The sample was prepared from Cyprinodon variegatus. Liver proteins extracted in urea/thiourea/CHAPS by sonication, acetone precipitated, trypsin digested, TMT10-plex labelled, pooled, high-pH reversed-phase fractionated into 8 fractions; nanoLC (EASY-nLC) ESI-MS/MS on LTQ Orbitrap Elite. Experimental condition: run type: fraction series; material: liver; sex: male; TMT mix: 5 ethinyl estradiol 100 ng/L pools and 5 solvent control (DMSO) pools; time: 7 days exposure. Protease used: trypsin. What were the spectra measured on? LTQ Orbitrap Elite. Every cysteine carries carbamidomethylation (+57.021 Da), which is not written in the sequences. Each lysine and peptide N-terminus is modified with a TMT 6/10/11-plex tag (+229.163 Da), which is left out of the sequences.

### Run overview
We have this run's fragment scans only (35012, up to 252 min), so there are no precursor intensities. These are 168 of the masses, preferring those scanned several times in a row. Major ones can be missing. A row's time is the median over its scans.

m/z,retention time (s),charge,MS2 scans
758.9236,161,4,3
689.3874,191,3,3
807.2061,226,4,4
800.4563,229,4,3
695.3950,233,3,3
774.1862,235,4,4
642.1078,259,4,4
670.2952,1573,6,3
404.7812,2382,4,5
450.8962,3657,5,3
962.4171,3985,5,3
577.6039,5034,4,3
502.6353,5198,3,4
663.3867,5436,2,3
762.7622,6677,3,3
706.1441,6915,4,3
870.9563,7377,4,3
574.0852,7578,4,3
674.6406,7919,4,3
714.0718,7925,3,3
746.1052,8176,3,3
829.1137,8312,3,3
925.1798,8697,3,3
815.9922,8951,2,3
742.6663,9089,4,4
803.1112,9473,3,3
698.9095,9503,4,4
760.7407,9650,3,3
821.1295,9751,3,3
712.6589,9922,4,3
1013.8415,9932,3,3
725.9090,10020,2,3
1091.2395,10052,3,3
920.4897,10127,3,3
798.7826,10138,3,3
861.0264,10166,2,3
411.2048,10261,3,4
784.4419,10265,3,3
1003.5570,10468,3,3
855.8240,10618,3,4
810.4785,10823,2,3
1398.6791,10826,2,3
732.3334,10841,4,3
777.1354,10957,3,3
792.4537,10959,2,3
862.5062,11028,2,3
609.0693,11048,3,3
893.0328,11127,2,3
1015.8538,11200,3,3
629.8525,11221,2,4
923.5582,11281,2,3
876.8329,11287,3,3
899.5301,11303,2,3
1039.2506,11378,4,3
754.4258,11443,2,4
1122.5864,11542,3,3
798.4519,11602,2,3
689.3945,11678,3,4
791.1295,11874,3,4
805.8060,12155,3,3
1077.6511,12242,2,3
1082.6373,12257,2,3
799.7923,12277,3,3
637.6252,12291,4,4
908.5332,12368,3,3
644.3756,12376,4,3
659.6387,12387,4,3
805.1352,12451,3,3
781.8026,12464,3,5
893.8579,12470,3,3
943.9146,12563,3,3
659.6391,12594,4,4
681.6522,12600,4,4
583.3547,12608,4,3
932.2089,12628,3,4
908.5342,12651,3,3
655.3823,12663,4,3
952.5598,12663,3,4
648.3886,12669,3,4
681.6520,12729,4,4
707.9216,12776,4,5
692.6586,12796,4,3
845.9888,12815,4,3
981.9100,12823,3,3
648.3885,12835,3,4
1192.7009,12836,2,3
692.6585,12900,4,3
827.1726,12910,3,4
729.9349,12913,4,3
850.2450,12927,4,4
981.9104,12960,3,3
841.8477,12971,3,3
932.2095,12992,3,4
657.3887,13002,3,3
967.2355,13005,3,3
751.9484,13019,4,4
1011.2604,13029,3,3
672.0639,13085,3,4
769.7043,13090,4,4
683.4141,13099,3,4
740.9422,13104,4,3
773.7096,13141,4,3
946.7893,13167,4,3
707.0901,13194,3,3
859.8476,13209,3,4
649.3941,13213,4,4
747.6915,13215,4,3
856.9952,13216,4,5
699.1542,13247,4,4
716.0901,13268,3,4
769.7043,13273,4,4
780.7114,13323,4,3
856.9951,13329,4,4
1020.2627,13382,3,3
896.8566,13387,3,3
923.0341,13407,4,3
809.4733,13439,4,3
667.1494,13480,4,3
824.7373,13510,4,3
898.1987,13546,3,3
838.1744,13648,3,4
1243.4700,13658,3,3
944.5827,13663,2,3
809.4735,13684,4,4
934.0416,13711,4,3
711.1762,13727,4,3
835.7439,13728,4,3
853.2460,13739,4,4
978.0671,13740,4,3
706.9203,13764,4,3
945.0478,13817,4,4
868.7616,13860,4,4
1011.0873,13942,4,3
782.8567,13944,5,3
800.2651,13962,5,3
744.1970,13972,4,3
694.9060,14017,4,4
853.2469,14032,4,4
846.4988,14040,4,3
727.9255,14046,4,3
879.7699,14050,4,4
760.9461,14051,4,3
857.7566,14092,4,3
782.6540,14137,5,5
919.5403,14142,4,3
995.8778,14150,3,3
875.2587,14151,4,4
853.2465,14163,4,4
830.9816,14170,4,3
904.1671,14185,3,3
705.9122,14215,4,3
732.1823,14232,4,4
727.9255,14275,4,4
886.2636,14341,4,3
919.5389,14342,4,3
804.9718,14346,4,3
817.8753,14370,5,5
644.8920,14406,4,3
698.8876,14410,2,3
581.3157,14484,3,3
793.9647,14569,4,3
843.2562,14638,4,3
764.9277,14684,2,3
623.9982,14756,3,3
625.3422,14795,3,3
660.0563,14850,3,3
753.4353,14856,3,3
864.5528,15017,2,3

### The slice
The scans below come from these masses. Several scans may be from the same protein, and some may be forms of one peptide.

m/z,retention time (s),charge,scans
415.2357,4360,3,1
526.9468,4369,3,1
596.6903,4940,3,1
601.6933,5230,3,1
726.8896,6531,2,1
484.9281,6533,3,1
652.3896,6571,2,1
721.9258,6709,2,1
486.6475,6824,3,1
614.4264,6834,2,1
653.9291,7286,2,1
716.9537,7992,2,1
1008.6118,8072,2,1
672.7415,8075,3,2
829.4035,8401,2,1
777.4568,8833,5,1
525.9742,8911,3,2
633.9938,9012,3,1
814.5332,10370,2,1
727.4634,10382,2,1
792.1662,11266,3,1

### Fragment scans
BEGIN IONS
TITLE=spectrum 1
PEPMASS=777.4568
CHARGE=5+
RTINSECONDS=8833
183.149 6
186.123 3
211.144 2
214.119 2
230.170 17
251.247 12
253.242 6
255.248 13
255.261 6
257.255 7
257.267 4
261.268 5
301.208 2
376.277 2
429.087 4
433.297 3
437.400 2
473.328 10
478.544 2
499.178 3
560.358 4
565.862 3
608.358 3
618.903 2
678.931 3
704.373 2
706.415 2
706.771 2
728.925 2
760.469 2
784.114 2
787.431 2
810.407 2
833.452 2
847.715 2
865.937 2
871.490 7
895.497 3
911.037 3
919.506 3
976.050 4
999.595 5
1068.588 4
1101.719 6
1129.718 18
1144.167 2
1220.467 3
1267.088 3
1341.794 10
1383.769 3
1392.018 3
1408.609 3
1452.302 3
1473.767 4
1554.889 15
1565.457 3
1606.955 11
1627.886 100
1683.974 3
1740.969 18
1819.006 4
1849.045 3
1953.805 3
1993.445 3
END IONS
Peak assignments: 376.28 (y1 +K), 473.33 (y2 +P), 560.36 (y3 +S), 999.60 (y7), 678.93 (y8 2+ +K), 760.47 (y9 2+ +Y), 1606.96 (y10 +S), 1129.72 (b7), 1341.79 (b9 +PD), 1627.89 (b13), 1740.97 (b14 +I), 919.51 (b15 2+ +P), 976.05 (b16 2+ +I), 1101.72 (a7), 183.15 (internal IP-CO), 186.12 (internal NV-CO), 211.14 (internal IP), 214.12 (internal NV), 499.18 (internal PDGGGD), 608.36 (internal SYK), 230.17 (tag ion)
Proposed peptides:
1) MLAGGLKPDGGGDIPILNVSYKPQTISPK, probability 0.90

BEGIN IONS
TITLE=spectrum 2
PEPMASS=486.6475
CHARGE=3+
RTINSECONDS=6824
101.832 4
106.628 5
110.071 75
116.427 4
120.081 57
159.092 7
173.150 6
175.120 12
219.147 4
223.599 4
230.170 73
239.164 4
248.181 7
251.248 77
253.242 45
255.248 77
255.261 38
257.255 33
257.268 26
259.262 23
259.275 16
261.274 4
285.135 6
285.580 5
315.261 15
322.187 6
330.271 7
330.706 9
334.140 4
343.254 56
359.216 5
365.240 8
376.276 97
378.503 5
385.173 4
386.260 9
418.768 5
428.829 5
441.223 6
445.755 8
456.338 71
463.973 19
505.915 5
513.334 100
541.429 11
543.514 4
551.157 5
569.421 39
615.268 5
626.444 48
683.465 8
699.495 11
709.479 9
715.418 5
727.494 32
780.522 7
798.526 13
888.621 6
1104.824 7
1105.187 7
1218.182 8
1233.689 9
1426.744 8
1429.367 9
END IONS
Peak assignments: 376.28 (y1 +K), 513.33 (y2 +H), 330.71 (y3 2+ +F), 343.25 (b1 +L), 456.34 (b2 +L), 569.42 (b3 +I), 626.44 (b4 +G), 727.49 (b5 +T), 798.53 (b6 +A), 709.48 (b5-H2O), 780.52 (b6-H2O), 315.26 (a1), 541.43 (a3), 699.50 (a5), 285.14 (internal FH), 110.07 (imm H), 120.08 (imm F), 230.17 (tag ion)
Proposed peptides:
1) LLIGTAFHK, probability 0.99

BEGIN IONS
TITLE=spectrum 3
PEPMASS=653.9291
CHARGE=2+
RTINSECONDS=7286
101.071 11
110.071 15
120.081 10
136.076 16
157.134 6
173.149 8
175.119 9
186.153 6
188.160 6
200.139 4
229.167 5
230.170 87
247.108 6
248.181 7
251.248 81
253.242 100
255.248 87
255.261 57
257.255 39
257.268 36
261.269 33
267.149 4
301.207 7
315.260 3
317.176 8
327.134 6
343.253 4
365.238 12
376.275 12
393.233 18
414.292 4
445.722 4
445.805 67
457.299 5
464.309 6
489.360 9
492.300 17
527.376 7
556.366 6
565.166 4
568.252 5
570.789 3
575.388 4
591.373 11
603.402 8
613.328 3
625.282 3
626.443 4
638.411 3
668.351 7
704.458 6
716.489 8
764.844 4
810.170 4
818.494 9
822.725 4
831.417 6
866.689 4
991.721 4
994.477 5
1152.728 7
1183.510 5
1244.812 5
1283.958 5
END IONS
Peak assignments: 376.28 (y1 +K), 489.36 (y2 +I), 603.40 (y3 +N), 716.49 (y4 +L), 393.23 (b1 +Y), 492.30 (b2 +V), 591.37 (b3 +V), 704.46 (b4 +L), 818.49 (b5 +N), 365.24 (a1), 464.31 (a2), 136.08 (imm Y), 230.17 (tag ion)
Proposed peptides:
1) YVVLNIK, probability 0.90

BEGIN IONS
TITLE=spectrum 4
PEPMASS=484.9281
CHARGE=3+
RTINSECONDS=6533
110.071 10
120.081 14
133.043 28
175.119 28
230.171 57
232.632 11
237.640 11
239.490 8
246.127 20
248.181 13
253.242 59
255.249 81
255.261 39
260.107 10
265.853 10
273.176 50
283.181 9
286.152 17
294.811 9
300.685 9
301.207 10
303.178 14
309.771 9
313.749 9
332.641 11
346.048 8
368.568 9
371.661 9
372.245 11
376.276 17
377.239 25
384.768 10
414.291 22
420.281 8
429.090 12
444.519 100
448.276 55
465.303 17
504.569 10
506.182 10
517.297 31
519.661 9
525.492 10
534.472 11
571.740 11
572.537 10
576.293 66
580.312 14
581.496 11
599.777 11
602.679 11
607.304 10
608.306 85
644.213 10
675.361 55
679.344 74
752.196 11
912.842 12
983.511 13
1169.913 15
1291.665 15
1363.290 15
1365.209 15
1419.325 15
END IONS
Peak assignments: 175.12 (y1 +R), 303.18 (y2 +Q), 576.29 (y4 +CI), 675.36 (y5 +V), 377.24 (b1 +F), 448.28 (b2 +A), 608.31 (b3 +C), 679.34 (b4 +A), 286.15 (y2-NH3), 420.28 (a2), 580.31 (a3), 120.08 (imm F), 133.04 (imm C(cam)), 230.17 (tag ion)
Proposed peptides:
1) FACAVVCIQR, probability 0.99

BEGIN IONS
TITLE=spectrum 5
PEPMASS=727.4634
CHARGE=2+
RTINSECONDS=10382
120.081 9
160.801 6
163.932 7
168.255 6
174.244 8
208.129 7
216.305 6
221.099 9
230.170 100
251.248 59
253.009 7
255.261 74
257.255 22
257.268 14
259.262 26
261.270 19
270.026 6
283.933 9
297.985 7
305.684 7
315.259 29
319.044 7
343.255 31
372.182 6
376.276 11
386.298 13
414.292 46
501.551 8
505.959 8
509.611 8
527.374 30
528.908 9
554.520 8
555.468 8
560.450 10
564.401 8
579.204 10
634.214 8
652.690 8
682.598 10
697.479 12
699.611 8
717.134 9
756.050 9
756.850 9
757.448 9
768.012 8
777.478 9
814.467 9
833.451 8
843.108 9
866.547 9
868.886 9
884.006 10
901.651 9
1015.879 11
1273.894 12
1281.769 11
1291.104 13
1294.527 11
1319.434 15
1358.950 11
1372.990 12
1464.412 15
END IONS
Peak assignments: 376.28 (y1 +K), 757.45 (y4 +FSF), 814.47 (y5 +G), 343.26 (b1 +I), 414.29 (b2 +A), 527.37 (b3 +L), 697.48 (b5 +LG), 315.26 (a1), 386.30 (a2), 120.08 (imm F), 230.17 (tag ion)
Proposed peptides:
1) IALLGFSFK, probability 0.99

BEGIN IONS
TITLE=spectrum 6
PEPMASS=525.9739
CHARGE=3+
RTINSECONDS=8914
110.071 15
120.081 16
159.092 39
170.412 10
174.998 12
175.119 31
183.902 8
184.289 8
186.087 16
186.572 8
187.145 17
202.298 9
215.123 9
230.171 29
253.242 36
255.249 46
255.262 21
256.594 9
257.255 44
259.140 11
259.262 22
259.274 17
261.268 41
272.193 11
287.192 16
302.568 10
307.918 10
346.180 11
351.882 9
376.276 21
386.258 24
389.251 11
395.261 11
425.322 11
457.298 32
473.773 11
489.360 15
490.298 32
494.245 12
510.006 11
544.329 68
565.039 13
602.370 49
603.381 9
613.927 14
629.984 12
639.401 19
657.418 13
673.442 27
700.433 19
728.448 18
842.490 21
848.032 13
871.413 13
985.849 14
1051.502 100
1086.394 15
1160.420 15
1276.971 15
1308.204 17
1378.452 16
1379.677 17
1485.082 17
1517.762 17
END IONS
Peak assignments: 175.12 (y1 +R), 389.25 (y3 +IT), 490.30 (y4 +T), 603.38 (y5 +L), 287.19 (b1 +G), 386.26 (b2 +V), 457.30 (b3 +A), 544.33 (b4 +S), 657.42 (b5 +I), 728.45 (b6 +A), 842.49 (b7 +N), 259.14 (y2-NH3), 639.40 (b5-H2O), 346.18 (internal MLT), 230.17 (tag ion)
Proposed peptides:
1) GVASIANMLTITR, probability 0.99

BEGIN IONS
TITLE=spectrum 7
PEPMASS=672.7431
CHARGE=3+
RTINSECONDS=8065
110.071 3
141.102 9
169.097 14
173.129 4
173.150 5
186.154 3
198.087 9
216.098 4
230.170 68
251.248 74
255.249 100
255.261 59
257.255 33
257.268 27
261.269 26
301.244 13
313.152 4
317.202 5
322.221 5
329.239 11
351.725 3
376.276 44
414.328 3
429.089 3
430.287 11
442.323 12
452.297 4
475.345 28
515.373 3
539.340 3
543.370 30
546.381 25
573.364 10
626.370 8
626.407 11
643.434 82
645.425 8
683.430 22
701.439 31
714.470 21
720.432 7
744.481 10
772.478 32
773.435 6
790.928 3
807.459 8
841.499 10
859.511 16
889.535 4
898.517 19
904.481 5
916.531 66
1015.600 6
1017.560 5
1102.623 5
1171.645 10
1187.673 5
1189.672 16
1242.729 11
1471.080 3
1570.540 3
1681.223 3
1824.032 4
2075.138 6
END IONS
Peak assignments: 376.28 (y1 +K), 475.35 (y2 +V), 546.38 (y3 +A), 643.43 (y4 +P), 322.22 (y4 2+), 714.47 (y5 +A), 317.20 (b1 +S), 430.29 (b2 +L), 543.37 (b3 +L), 701.44 (b5 +TG), 772.48 (b6 +A), 859.51 (b7 +S), 916.53 (b8 +G), 1015.60 (b9 +V), 1102.62 (b10 +S), 1189.67 (b11 +S), 626.41 (b4-H2O), 683.43 (b5-H2O), 841.50 (b7-H2O), 898.52 (b8-H2O), 1171.65 (b11-H2O), 515.37 (a3), 744.48 (a6), 141.10 (internal AP-CO), 169.10 (internal AP), 198.09 (internal GAS-H2O), 216.10 (internal GAS), 230.17 (tag ion)
Proposed peptides:
1) SLLTGASGVSSLAPAVK, probability 0.99

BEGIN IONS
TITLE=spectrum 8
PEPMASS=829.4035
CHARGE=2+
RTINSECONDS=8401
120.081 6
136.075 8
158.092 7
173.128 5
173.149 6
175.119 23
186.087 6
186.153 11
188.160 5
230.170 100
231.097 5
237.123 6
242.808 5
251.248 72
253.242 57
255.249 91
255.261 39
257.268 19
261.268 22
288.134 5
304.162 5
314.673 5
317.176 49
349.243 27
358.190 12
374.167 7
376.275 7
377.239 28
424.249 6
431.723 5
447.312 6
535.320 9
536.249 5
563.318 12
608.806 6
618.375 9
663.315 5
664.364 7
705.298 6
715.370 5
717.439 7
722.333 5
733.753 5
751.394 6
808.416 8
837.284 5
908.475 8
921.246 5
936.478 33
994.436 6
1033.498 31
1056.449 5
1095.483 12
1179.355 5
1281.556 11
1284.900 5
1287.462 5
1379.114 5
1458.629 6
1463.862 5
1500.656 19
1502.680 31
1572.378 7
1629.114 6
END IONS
Peak assignments: 175.12 (y1 +R), 304.16 (y2 +E), 536.25 (y4 +MT), 722.33 (y5 +W), 994.44 (y8 +SGQ), 1095.48 (y9 +T), 1281.56 (y10 +W), 377.24 (b1 +F), 563.32 (b2 +W), 664.36 (b3 +T), 751.39 (b4 +S), 808.42 (b5 +G), 936.48 (b6 +Q), 158.09 (y1-NH3), 705.30 (y5-NH3), 349.24 (a1), 535.32 (a2), 908.48 (a6), 374.17 (internal TSGQ), 120.08 (imm F), 230.17 (tag ion)
Proposed peptides:
1) FWTSGQWMTER, probability 0.99

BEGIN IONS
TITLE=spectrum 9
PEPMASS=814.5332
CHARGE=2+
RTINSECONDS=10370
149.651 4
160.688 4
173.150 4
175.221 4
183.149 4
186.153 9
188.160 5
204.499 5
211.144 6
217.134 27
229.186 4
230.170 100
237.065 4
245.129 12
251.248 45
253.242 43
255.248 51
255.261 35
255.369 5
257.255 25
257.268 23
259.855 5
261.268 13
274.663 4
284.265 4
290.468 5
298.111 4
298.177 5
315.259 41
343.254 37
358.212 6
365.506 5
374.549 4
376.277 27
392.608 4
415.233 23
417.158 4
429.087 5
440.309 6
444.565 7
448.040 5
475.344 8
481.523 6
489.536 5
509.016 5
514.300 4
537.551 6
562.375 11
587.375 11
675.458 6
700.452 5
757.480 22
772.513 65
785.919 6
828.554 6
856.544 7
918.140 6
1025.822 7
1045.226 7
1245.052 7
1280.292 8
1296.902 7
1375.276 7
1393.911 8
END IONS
Peak assignments: 376.28 (y1 +K), 475.34 (y2 +V), 562.38 (y3 +S), 675.46 (y4 +L), 772.51 (y5 +P), 343.25 (b1 +L), 440.31 (b2 +P), 587.38 (b3 +F), 700.45 (b4 +L), 757.48 (b5 +G), 856.54 (b6 +V), 315.26 (a1), 828.55 (a6), 298.18 (internal PLS), 358.21 (internal PFL), 415.23 (internal PFLG), 514.30 (internal PFLGV), 230.17 (tag ion)
Proposed peptides:
1) LPFLGVPLSVK, probability 0.99

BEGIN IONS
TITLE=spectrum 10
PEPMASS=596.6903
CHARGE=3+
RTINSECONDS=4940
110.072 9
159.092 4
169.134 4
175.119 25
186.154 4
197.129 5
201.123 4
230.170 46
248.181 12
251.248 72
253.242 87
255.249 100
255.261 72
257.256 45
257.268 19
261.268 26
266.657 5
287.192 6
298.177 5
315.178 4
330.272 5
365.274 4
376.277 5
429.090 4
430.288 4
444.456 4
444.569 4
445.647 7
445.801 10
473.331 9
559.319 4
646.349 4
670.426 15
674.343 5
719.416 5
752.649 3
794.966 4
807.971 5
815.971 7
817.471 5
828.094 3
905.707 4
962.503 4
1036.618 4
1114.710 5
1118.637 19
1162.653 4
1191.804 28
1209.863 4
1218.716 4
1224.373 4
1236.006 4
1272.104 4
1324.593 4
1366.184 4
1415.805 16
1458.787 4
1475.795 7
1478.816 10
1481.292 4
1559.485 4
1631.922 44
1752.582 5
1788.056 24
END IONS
Peak assignments: 175.12 (y1 +R), 670.43 (y6), 1114.71 (y8 +SK), 287.19 (b1 +G), 674.34 (b4 +SWN), 1118.64 (b6 +SK), 1415.81 (b9 +PVT), 646.35 (a4), 1788.06 (parent), 159.09 (imm W), 230.17 (tag ion)
Proposed peptides:
1) GSWNSKPVTVVR, probability 0.90

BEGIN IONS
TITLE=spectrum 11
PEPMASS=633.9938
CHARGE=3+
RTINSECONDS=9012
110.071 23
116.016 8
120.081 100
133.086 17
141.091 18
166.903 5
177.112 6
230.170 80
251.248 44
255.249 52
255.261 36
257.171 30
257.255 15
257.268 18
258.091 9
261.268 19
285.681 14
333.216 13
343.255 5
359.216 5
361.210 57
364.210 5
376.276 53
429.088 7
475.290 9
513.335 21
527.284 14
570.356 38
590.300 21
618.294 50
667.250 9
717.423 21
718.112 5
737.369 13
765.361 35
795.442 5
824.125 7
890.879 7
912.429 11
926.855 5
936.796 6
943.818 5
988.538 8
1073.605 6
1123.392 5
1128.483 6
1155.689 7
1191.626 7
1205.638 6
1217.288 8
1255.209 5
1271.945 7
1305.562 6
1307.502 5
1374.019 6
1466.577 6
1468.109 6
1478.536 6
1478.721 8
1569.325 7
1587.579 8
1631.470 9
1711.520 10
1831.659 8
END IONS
Peak assignments: 376.28 (y1 +K), 513.34 (y2 +H), 257.17 (y2 2+), 570.36 (y3 +G), 285.68 (y3 2+), 717.42 (y4 +F), 359.22 (y4 2+), 988.54 (y7 +N[Deamidated]GV), 361.21 (b1 +M), 618.29 (b3 +PC), 765.36 (b4 +F), 912.43 (b5 +F), 333.22 (a1), 590.30 (a3), 737.37 (a4), 258.09 (internal PC), 667.25 (internal PCFFN[Deamidated]), 110.07 (imm H), 120.08 (imm F), 230.17 (tag ion)
Proposed peptides:
1) MPCFFN[Deamidated]GVFGHK, probability 0.90

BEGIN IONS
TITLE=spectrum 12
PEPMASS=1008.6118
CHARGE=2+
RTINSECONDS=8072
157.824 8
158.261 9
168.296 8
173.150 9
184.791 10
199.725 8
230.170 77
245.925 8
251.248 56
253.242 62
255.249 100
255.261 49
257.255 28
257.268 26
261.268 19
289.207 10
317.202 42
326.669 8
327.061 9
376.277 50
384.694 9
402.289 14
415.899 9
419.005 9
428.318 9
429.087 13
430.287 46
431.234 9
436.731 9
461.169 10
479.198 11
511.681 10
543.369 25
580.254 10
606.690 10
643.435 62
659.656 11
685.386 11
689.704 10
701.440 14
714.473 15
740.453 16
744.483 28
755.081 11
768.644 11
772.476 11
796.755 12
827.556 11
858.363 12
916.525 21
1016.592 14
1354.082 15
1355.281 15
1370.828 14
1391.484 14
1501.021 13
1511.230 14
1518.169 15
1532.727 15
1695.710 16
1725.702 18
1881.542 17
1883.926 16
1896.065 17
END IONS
The same neutral mass as scan 7, in a different charge state and at about the same time. The peaks in common include scan 7's b2, b3, b5, b6, b8, y1, y4 and y5.
Peak assignments: 376.28 (y1 +K), 643.44 (y4 +PAV), 714.47 (y5 +A), 827.56 (y6 +L), 317.20 (b1 +S), 430.29 (b2 +L), 543.37 (b3 +L), 701.44 (b5 +TG), 772.48 (b6 +A), 916.53 (b8 +SG), 289.21 (a1), 402.29 (a2), 744.48 (a6), 230.17 (tag ion)
Proposed peptides:
1) SLLTGASGVSSLAPAVK, probability 0.99

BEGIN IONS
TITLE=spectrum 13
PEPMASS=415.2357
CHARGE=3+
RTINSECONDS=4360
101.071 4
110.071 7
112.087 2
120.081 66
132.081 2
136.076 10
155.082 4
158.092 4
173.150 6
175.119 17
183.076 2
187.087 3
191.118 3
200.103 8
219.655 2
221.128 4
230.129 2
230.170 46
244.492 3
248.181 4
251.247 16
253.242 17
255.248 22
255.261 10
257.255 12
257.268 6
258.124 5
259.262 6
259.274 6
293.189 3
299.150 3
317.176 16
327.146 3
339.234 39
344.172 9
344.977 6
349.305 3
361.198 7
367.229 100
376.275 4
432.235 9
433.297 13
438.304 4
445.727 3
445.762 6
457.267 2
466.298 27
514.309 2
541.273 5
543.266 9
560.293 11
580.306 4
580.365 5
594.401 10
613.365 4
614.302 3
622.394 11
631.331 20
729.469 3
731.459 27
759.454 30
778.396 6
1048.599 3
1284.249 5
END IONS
Peak assignments: 175.12 (y1 +R), 361.20 (y2 +W), 432.24 (y3 +A), 560.29 (y4 +Q), 631.33 (y5 +A), 778.40 (y6 +F), 367.23 (b1 +H), 466.30 (b2 +V), 613.37 (b3 +F), 158.09 (y1-NH3), 344.17 (y2-NH3), 543.27 (y4-NH3), 614.30 (y5-NH3), 339.23 (a1), 438.30 (a2), 200.10 (internal AQ), 230.13 (internal AW-CO), 258.12 (internal AW), 101.07 (imm Q), 110.07 (imm H), 112.09 (imm R-NH3), 120.08 (imm F), 230.17 (tag ion)
Proposed peptides:
1) HVFAQAWR, probability 0.99

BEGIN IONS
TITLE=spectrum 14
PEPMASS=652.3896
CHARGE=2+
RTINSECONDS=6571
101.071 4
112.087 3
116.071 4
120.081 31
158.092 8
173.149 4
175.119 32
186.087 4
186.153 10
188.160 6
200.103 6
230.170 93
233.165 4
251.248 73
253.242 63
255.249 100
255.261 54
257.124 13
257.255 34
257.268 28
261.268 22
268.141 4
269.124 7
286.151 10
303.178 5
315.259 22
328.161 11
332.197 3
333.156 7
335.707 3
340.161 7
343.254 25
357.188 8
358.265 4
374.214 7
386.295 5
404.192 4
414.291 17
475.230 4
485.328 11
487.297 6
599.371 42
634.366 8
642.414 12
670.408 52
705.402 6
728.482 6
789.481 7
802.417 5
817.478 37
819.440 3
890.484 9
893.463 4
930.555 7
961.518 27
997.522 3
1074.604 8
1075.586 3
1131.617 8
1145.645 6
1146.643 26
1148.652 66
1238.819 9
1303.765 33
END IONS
Peak assignments: 175.12 (y1 +R), 303.18 (y2 +Q), 374.21 (y3 +A), 487.30 (y4 +L), 634.37 (y5 +F), 705.40 (y6 +A), 819.44 (y7 +N), 890.48 (y8 +A), 961.52 (y9 +A), 343.25 (b1 +L), 414.29 (b2 +A), 485.33 (b3 +A), 599.37 (b4 +N), 670.41 (b5 +A), 817.48 (b6 +F), 930.56 (b7 +L), 158.09 (y1-NH3), 286.15 (y2-NH3), 357.19 (y3-NH3), 802.42 (y7-NH3), 315.26 (a1), 386.30 (a2), 642.41 (a5), 789.48 (a6), 1303.77 (parent), 257.12 (internal AAN), 328.16 (internal AANA), 332.20 (internal AFL), 333.16 (internal NAF), 404.19 (internal ANAF), 101.07 (imm Q), 112.09 (imm R-NH3), 120.08 (imm F), 230.17 (tag ion)
Proposed peptides:
1) LAANAFLAQR, probability 0.99

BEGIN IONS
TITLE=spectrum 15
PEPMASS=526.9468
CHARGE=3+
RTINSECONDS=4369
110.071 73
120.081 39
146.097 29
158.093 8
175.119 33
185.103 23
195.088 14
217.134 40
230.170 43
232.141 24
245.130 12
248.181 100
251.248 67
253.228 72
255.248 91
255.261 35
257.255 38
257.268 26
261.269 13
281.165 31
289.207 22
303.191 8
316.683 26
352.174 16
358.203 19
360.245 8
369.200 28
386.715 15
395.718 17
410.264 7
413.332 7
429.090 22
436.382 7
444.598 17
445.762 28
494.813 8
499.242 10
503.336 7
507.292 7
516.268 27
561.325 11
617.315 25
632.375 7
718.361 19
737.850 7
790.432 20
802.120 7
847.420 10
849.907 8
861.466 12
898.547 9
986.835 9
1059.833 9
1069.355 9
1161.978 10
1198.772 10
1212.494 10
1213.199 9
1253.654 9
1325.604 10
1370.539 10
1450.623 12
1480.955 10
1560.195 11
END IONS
Peak assignments: nothing assigned
Proposed peptides: no reliable match

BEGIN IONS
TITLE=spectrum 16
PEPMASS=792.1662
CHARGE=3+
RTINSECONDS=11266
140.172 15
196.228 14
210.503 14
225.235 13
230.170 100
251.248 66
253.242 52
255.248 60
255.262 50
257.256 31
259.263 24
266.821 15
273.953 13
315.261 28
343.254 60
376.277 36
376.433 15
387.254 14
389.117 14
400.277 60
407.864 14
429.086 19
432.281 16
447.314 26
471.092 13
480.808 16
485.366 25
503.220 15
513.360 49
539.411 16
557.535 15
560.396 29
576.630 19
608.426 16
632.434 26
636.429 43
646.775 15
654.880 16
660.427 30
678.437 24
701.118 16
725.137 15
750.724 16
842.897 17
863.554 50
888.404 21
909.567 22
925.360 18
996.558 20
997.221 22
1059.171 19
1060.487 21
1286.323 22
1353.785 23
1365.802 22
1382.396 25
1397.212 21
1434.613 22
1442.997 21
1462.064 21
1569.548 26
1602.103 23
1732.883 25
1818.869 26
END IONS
Peak assignments: 376.28 (y1 +K), 447.31 (y2 +A), 560.40 (y3 +L), 343.25 (b1 +L), 636.43 (b4 +PPV), 863.55 (b6 +IN), 315.26 (a1), 230.17 (tag ion)
Proposed peptides:
1) LPPVINPLLLQSATQLAK, probability 0.90

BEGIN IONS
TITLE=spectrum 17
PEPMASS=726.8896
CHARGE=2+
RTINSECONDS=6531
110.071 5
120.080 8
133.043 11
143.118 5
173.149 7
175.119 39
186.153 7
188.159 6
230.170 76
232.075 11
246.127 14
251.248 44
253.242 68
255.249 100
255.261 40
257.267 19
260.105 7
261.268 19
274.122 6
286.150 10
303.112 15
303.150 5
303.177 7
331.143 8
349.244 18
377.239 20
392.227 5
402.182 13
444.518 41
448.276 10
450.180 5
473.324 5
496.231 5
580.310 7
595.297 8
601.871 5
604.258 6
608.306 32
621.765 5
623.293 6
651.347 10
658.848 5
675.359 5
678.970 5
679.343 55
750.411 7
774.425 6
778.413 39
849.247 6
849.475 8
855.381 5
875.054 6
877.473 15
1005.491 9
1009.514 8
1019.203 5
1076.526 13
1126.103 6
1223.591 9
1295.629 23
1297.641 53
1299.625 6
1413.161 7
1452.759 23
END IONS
Same neutral mass as scan 4, in a different charge state and at about the same time. The peaks in common include that scan's b1, b2, b3, b4, y1, y2 and y5.
Peak assignments: 175.12 (y1 +R), 303.18 (y2 +Q), 675.36 (y5 +VCI), 774.43 (y6 +V), 1005.49 (y8 +CA), 1076.53 (y9 +A), 377.24 (b1 +F), 448.28 (b2 +A), 608.31 (b3 +C), 679.34 (b4 +A), 778.41 (b5 +V), 877.47 (b6 +V), 286.15 (y2-NH3), 349.24 (a1), 580.31 (a3), 651.35 (a4), 750.41 (a5), 1452.76 (parent), 303.11 (internal ACA), 331.14 (internal CAV), 402.18 (internal CIQ), 120.08 (imm F), 133.04 (imm C(cam)), 230.17 (tag ion)
Proposed peptides:
1) FACAVVCIQR, probability 0.99

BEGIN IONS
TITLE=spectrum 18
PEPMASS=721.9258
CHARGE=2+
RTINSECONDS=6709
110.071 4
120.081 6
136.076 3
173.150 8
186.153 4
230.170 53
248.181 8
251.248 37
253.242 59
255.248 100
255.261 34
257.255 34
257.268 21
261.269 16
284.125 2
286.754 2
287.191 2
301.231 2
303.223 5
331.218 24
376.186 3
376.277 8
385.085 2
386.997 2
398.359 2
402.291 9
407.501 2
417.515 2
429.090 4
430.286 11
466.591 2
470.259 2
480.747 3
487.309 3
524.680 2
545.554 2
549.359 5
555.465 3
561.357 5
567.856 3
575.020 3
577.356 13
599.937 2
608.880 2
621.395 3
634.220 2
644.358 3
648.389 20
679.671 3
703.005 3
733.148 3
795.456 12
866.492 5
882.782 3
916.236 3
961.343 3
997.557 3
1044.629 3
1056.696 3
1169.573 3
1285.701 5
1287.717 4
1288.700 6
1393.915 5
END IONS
Peak assignments: 376.28 (y1 +K), 561.36 (y3 +GQ), 866.49 (y6 +AFS), 331.22 (b1 +T), 430.29 (b2 +V), 577.36 (b3 +F), 648.39 (b4 +A), 795.46 (b5 +F), 487.31 (y2-NH3), 303.22 (a1), 402.29 (a2), 549.36 (a3), 120.08 (imm F), 230.17 (tag ion)
Proposed peptides:
1) TVFAFSGQK, probability 0.99

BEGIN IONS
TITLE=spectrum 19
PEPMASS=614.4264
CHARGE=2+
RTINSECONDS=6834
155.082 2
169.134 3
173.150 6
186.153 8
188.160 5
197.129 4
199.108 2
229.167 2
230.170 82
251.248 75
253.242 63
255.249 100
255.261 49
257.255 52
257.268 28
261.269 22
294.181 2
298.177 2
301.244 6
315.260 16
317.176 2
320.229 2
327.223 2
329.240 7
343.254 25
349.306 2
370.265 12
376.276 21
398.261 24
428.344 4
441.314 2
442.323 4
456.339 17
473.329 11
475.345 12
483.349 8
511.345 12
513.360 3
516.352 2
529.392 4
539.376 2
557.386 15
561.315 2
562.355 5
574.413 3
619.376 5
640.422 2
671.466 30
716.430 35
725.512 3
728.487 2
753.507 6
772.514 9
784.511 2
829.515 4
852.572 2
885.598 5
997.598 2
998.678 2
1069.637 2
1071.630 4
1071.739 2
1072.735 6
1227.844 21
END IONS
Peak assignments: 376.28 (y1 +K), 475.35 (y2 +V), 574.41 (y3 +V), 671.47 (y4 +P), 772.51 (y5 +T), 885.60 (y6 +L), 343.25 (b1 +L), 456.34 (b2 +L), 557.39 (b3 +T), 753.51 (b5 +PV), 852.57 (b6 +V), 539.38 (b3-H2O), 315.26 (a1), 428.34 (a2), 529.39 (a3), 725.51 (a5), 1227.84 (parent), 230.17 (tag ion)
Proposed peptides:
1) LLTPVVK, probability 0.99

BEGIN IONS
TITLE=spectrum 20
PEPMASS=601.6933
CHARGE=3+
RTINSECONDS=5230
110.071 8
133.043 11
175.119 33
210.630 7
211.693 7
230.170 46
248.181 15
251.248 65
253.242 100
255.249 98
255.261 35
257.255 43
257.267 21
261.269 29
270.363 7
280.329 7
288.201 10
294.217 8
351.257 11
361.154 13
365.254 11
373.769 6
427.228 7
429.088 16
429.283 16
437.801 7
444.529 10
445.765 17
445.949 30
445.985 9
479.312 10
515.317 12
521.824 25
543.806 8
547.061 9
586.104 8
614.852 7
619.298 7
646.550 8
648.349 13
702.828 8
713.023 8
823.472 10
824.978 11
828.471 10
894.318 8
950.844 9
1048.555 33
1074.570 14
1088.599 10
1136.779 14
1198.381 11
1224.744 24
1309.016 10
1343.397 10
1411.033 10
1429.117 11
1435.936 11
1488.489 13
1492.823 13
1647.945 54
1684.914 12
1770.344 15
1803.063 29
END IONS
Peak assignments: 175.12 (y1 +R), 288.20 (y2 +L), 648.35 (y5 +CSI), 1074.57 (y9), 294.22 (b1 2+ +K), 365.25 (b3 2+ +AA), 429.28 (b4 2+ +Q), 521.82 (b6 2+ +QG), 1803.06 (parent), 133.04 (imm C(cam)), 230.17 (tag ion)
Proposed peptides:
1) KAAQQGICSILR, probability 0.85

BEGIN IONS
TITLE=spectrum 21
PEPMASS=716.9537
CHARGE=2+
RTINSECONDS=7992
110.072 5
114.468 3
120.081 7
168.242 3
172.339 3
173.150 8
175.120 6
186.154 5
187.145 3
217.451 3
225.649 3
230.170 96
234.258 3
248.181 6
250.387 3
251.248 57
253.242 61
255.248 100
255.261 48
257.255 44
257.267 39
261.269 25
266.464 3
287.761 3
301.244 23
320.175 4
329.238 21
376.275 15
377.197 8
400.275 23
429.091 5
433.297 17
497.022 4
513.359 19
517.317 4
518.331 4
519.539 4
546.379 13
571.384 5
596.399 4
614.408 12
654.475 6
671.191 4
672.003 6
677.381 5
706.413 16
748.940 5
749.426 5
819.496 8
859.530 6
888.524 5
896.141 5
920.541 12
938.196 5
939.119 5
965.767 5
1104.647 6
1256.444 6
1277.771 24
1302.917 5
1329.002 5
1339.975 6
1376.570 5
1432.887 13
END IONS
Peak assignments: 376.28 (y1 +K), 433.30 (y2 +G), 546.38 (y3 +L), 706.41 (y4 +C), 819.50 (y5 +L), 920.54 (y6 +T), 517.32 (y7 2+ +L), 329.24 (b1 +V), 400.28 (b2 +A), 513.36 (b3 +L), 614.41 (b4 +T), 596.40 (b4-H2O), 301.24 (a1), 1432.89 (parent), 230.17 (tag ion)
Proposed peptides:
1) VALTLCLGK, probability 0.99

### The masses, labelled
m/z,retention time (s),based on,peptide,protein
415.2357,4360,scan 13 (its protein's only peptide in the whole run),HVFAQAWR,"Coronin, actin binding protein, 1B (A0A3Q2FYQ0) (rests on one peptide)"
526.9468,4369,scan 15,no label,-
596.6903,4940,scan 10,GSWNSKPVTVVR,AIG1-type G domain-containing protein (A0A3Q2DMY3)
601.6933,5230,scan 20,KAAQQGICSILR,Ribosomal RNA processing 12 homolog (A0A3Q2CC08)
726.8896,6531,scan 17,FACAVVCIQR,ATP-binding cassette sub-family E member 1 (A0A3Q2D450)
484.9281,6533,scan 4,FACAVVCIQR,ATP-binding cassette sub-family E member 1 (A0A3Q2D450)
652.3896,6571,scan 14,LAANAFLAQR,UDP-glucose 6-dehydrogenase (A0A3Q2DVF3)
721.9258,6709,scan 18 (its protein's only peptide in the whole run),TVFAFSGQK,"ATP-binding cassette, sub-family B (MDR/TAP), member 4 (A0A3Q2C7V3) (rests on one peptide)"
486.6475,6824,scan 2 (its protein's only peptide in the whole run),LLIGTAFHK,Paraoxonase (A0A3Q2CMT1) (rests on one peptide)
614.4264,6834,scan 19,LLTPVVK,Acyl-CoA dehydrogenase family member 11-like (A0A3Q2CU91)
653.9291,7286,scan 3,YVVLNIK,AIG1-type G domain-containing protein (A0A3Q2DMY3)
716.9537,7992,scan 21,VALTLCLGK,ATP-binding cassette sub-family E member 1 (A0A3Q2D450)
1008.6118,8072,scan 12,SLLTGASGVSSLAPAVK,Acyl-CoA dehydrogenase family member 11-like (A0A3Q2CU91)
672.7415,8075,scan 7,SLLTGASGVSSLAPAVK,Acyl-CoA dehydrogenase family member 11-like (A0A3Q2CU91)
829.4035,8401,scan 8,FWTSGQWMTER,Acyl-CoA dehydrogenase family member 11-like (A0A3Q2CU91)
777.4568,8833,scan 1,MLAGGLKPDGGGDIPILNVSYKPQTISPK,ATP-binding cassette sub-family E member 1 (A0A3Q2D450)
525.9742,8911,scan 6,GVASIANMLTITR,Acyl-CoA dehydrogenase family member 11-like (A0A3Q2CU91)
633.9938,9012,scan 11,MPCFFN[Deamidated]GVFGHK,Fatty acid amide hydrolase 2b (A0A3Q2D1K6)
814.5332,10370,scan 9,LPFLGVPLSVK,Fatty acid amide hydrolase 2b (A0A3Q2D1K6)
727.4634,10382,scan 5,IALLGFSFK,UDP-glucose 6-dehydrogenase (A0A3Q2DVF3)
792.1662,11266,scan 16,LPPVINPLLLQSATQLAK,Fatty acid amide hydrolase 2b (A0A3Q2D1K6)

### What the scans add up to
- Scans 1, 4, 17 and 21: 3 peptides of ATP-binding cassette sub-family E member 1 (A0A3Q2D450). These scans cover residues 225-234, 391-419 and 470-478 of its 599 residues.
- Scans 3 and 10: 2 peptides of AIG1-type G domain-containing protein (A0A3Q2DMY3). These scans cover residues 117-128 and 417-423 of its 485 residues.
- Scans 5 and 14: 2 peptides of UDP-glucose 6-dehydrogenase (A0A3Q2DVF3). These scans cover residues 221-230 and 331-339 of its 496 residues.
- Scans 6, 7, 8, 12 and 19: 4 peptides of Acyl-CoA dehydrogenase family member 11-like (A0A3Q2CU91). These scans cover residues 229-239, 351-363, 444-450 and 524-540 of its 635 residues.
- Scans 9, 11 and 16: 3 peptides of Fatty acid amide hydrolase 2b (A0A3Q2D1K6). These scans cover residues 39-56, 119-129 and 231-242 of its 533 residues.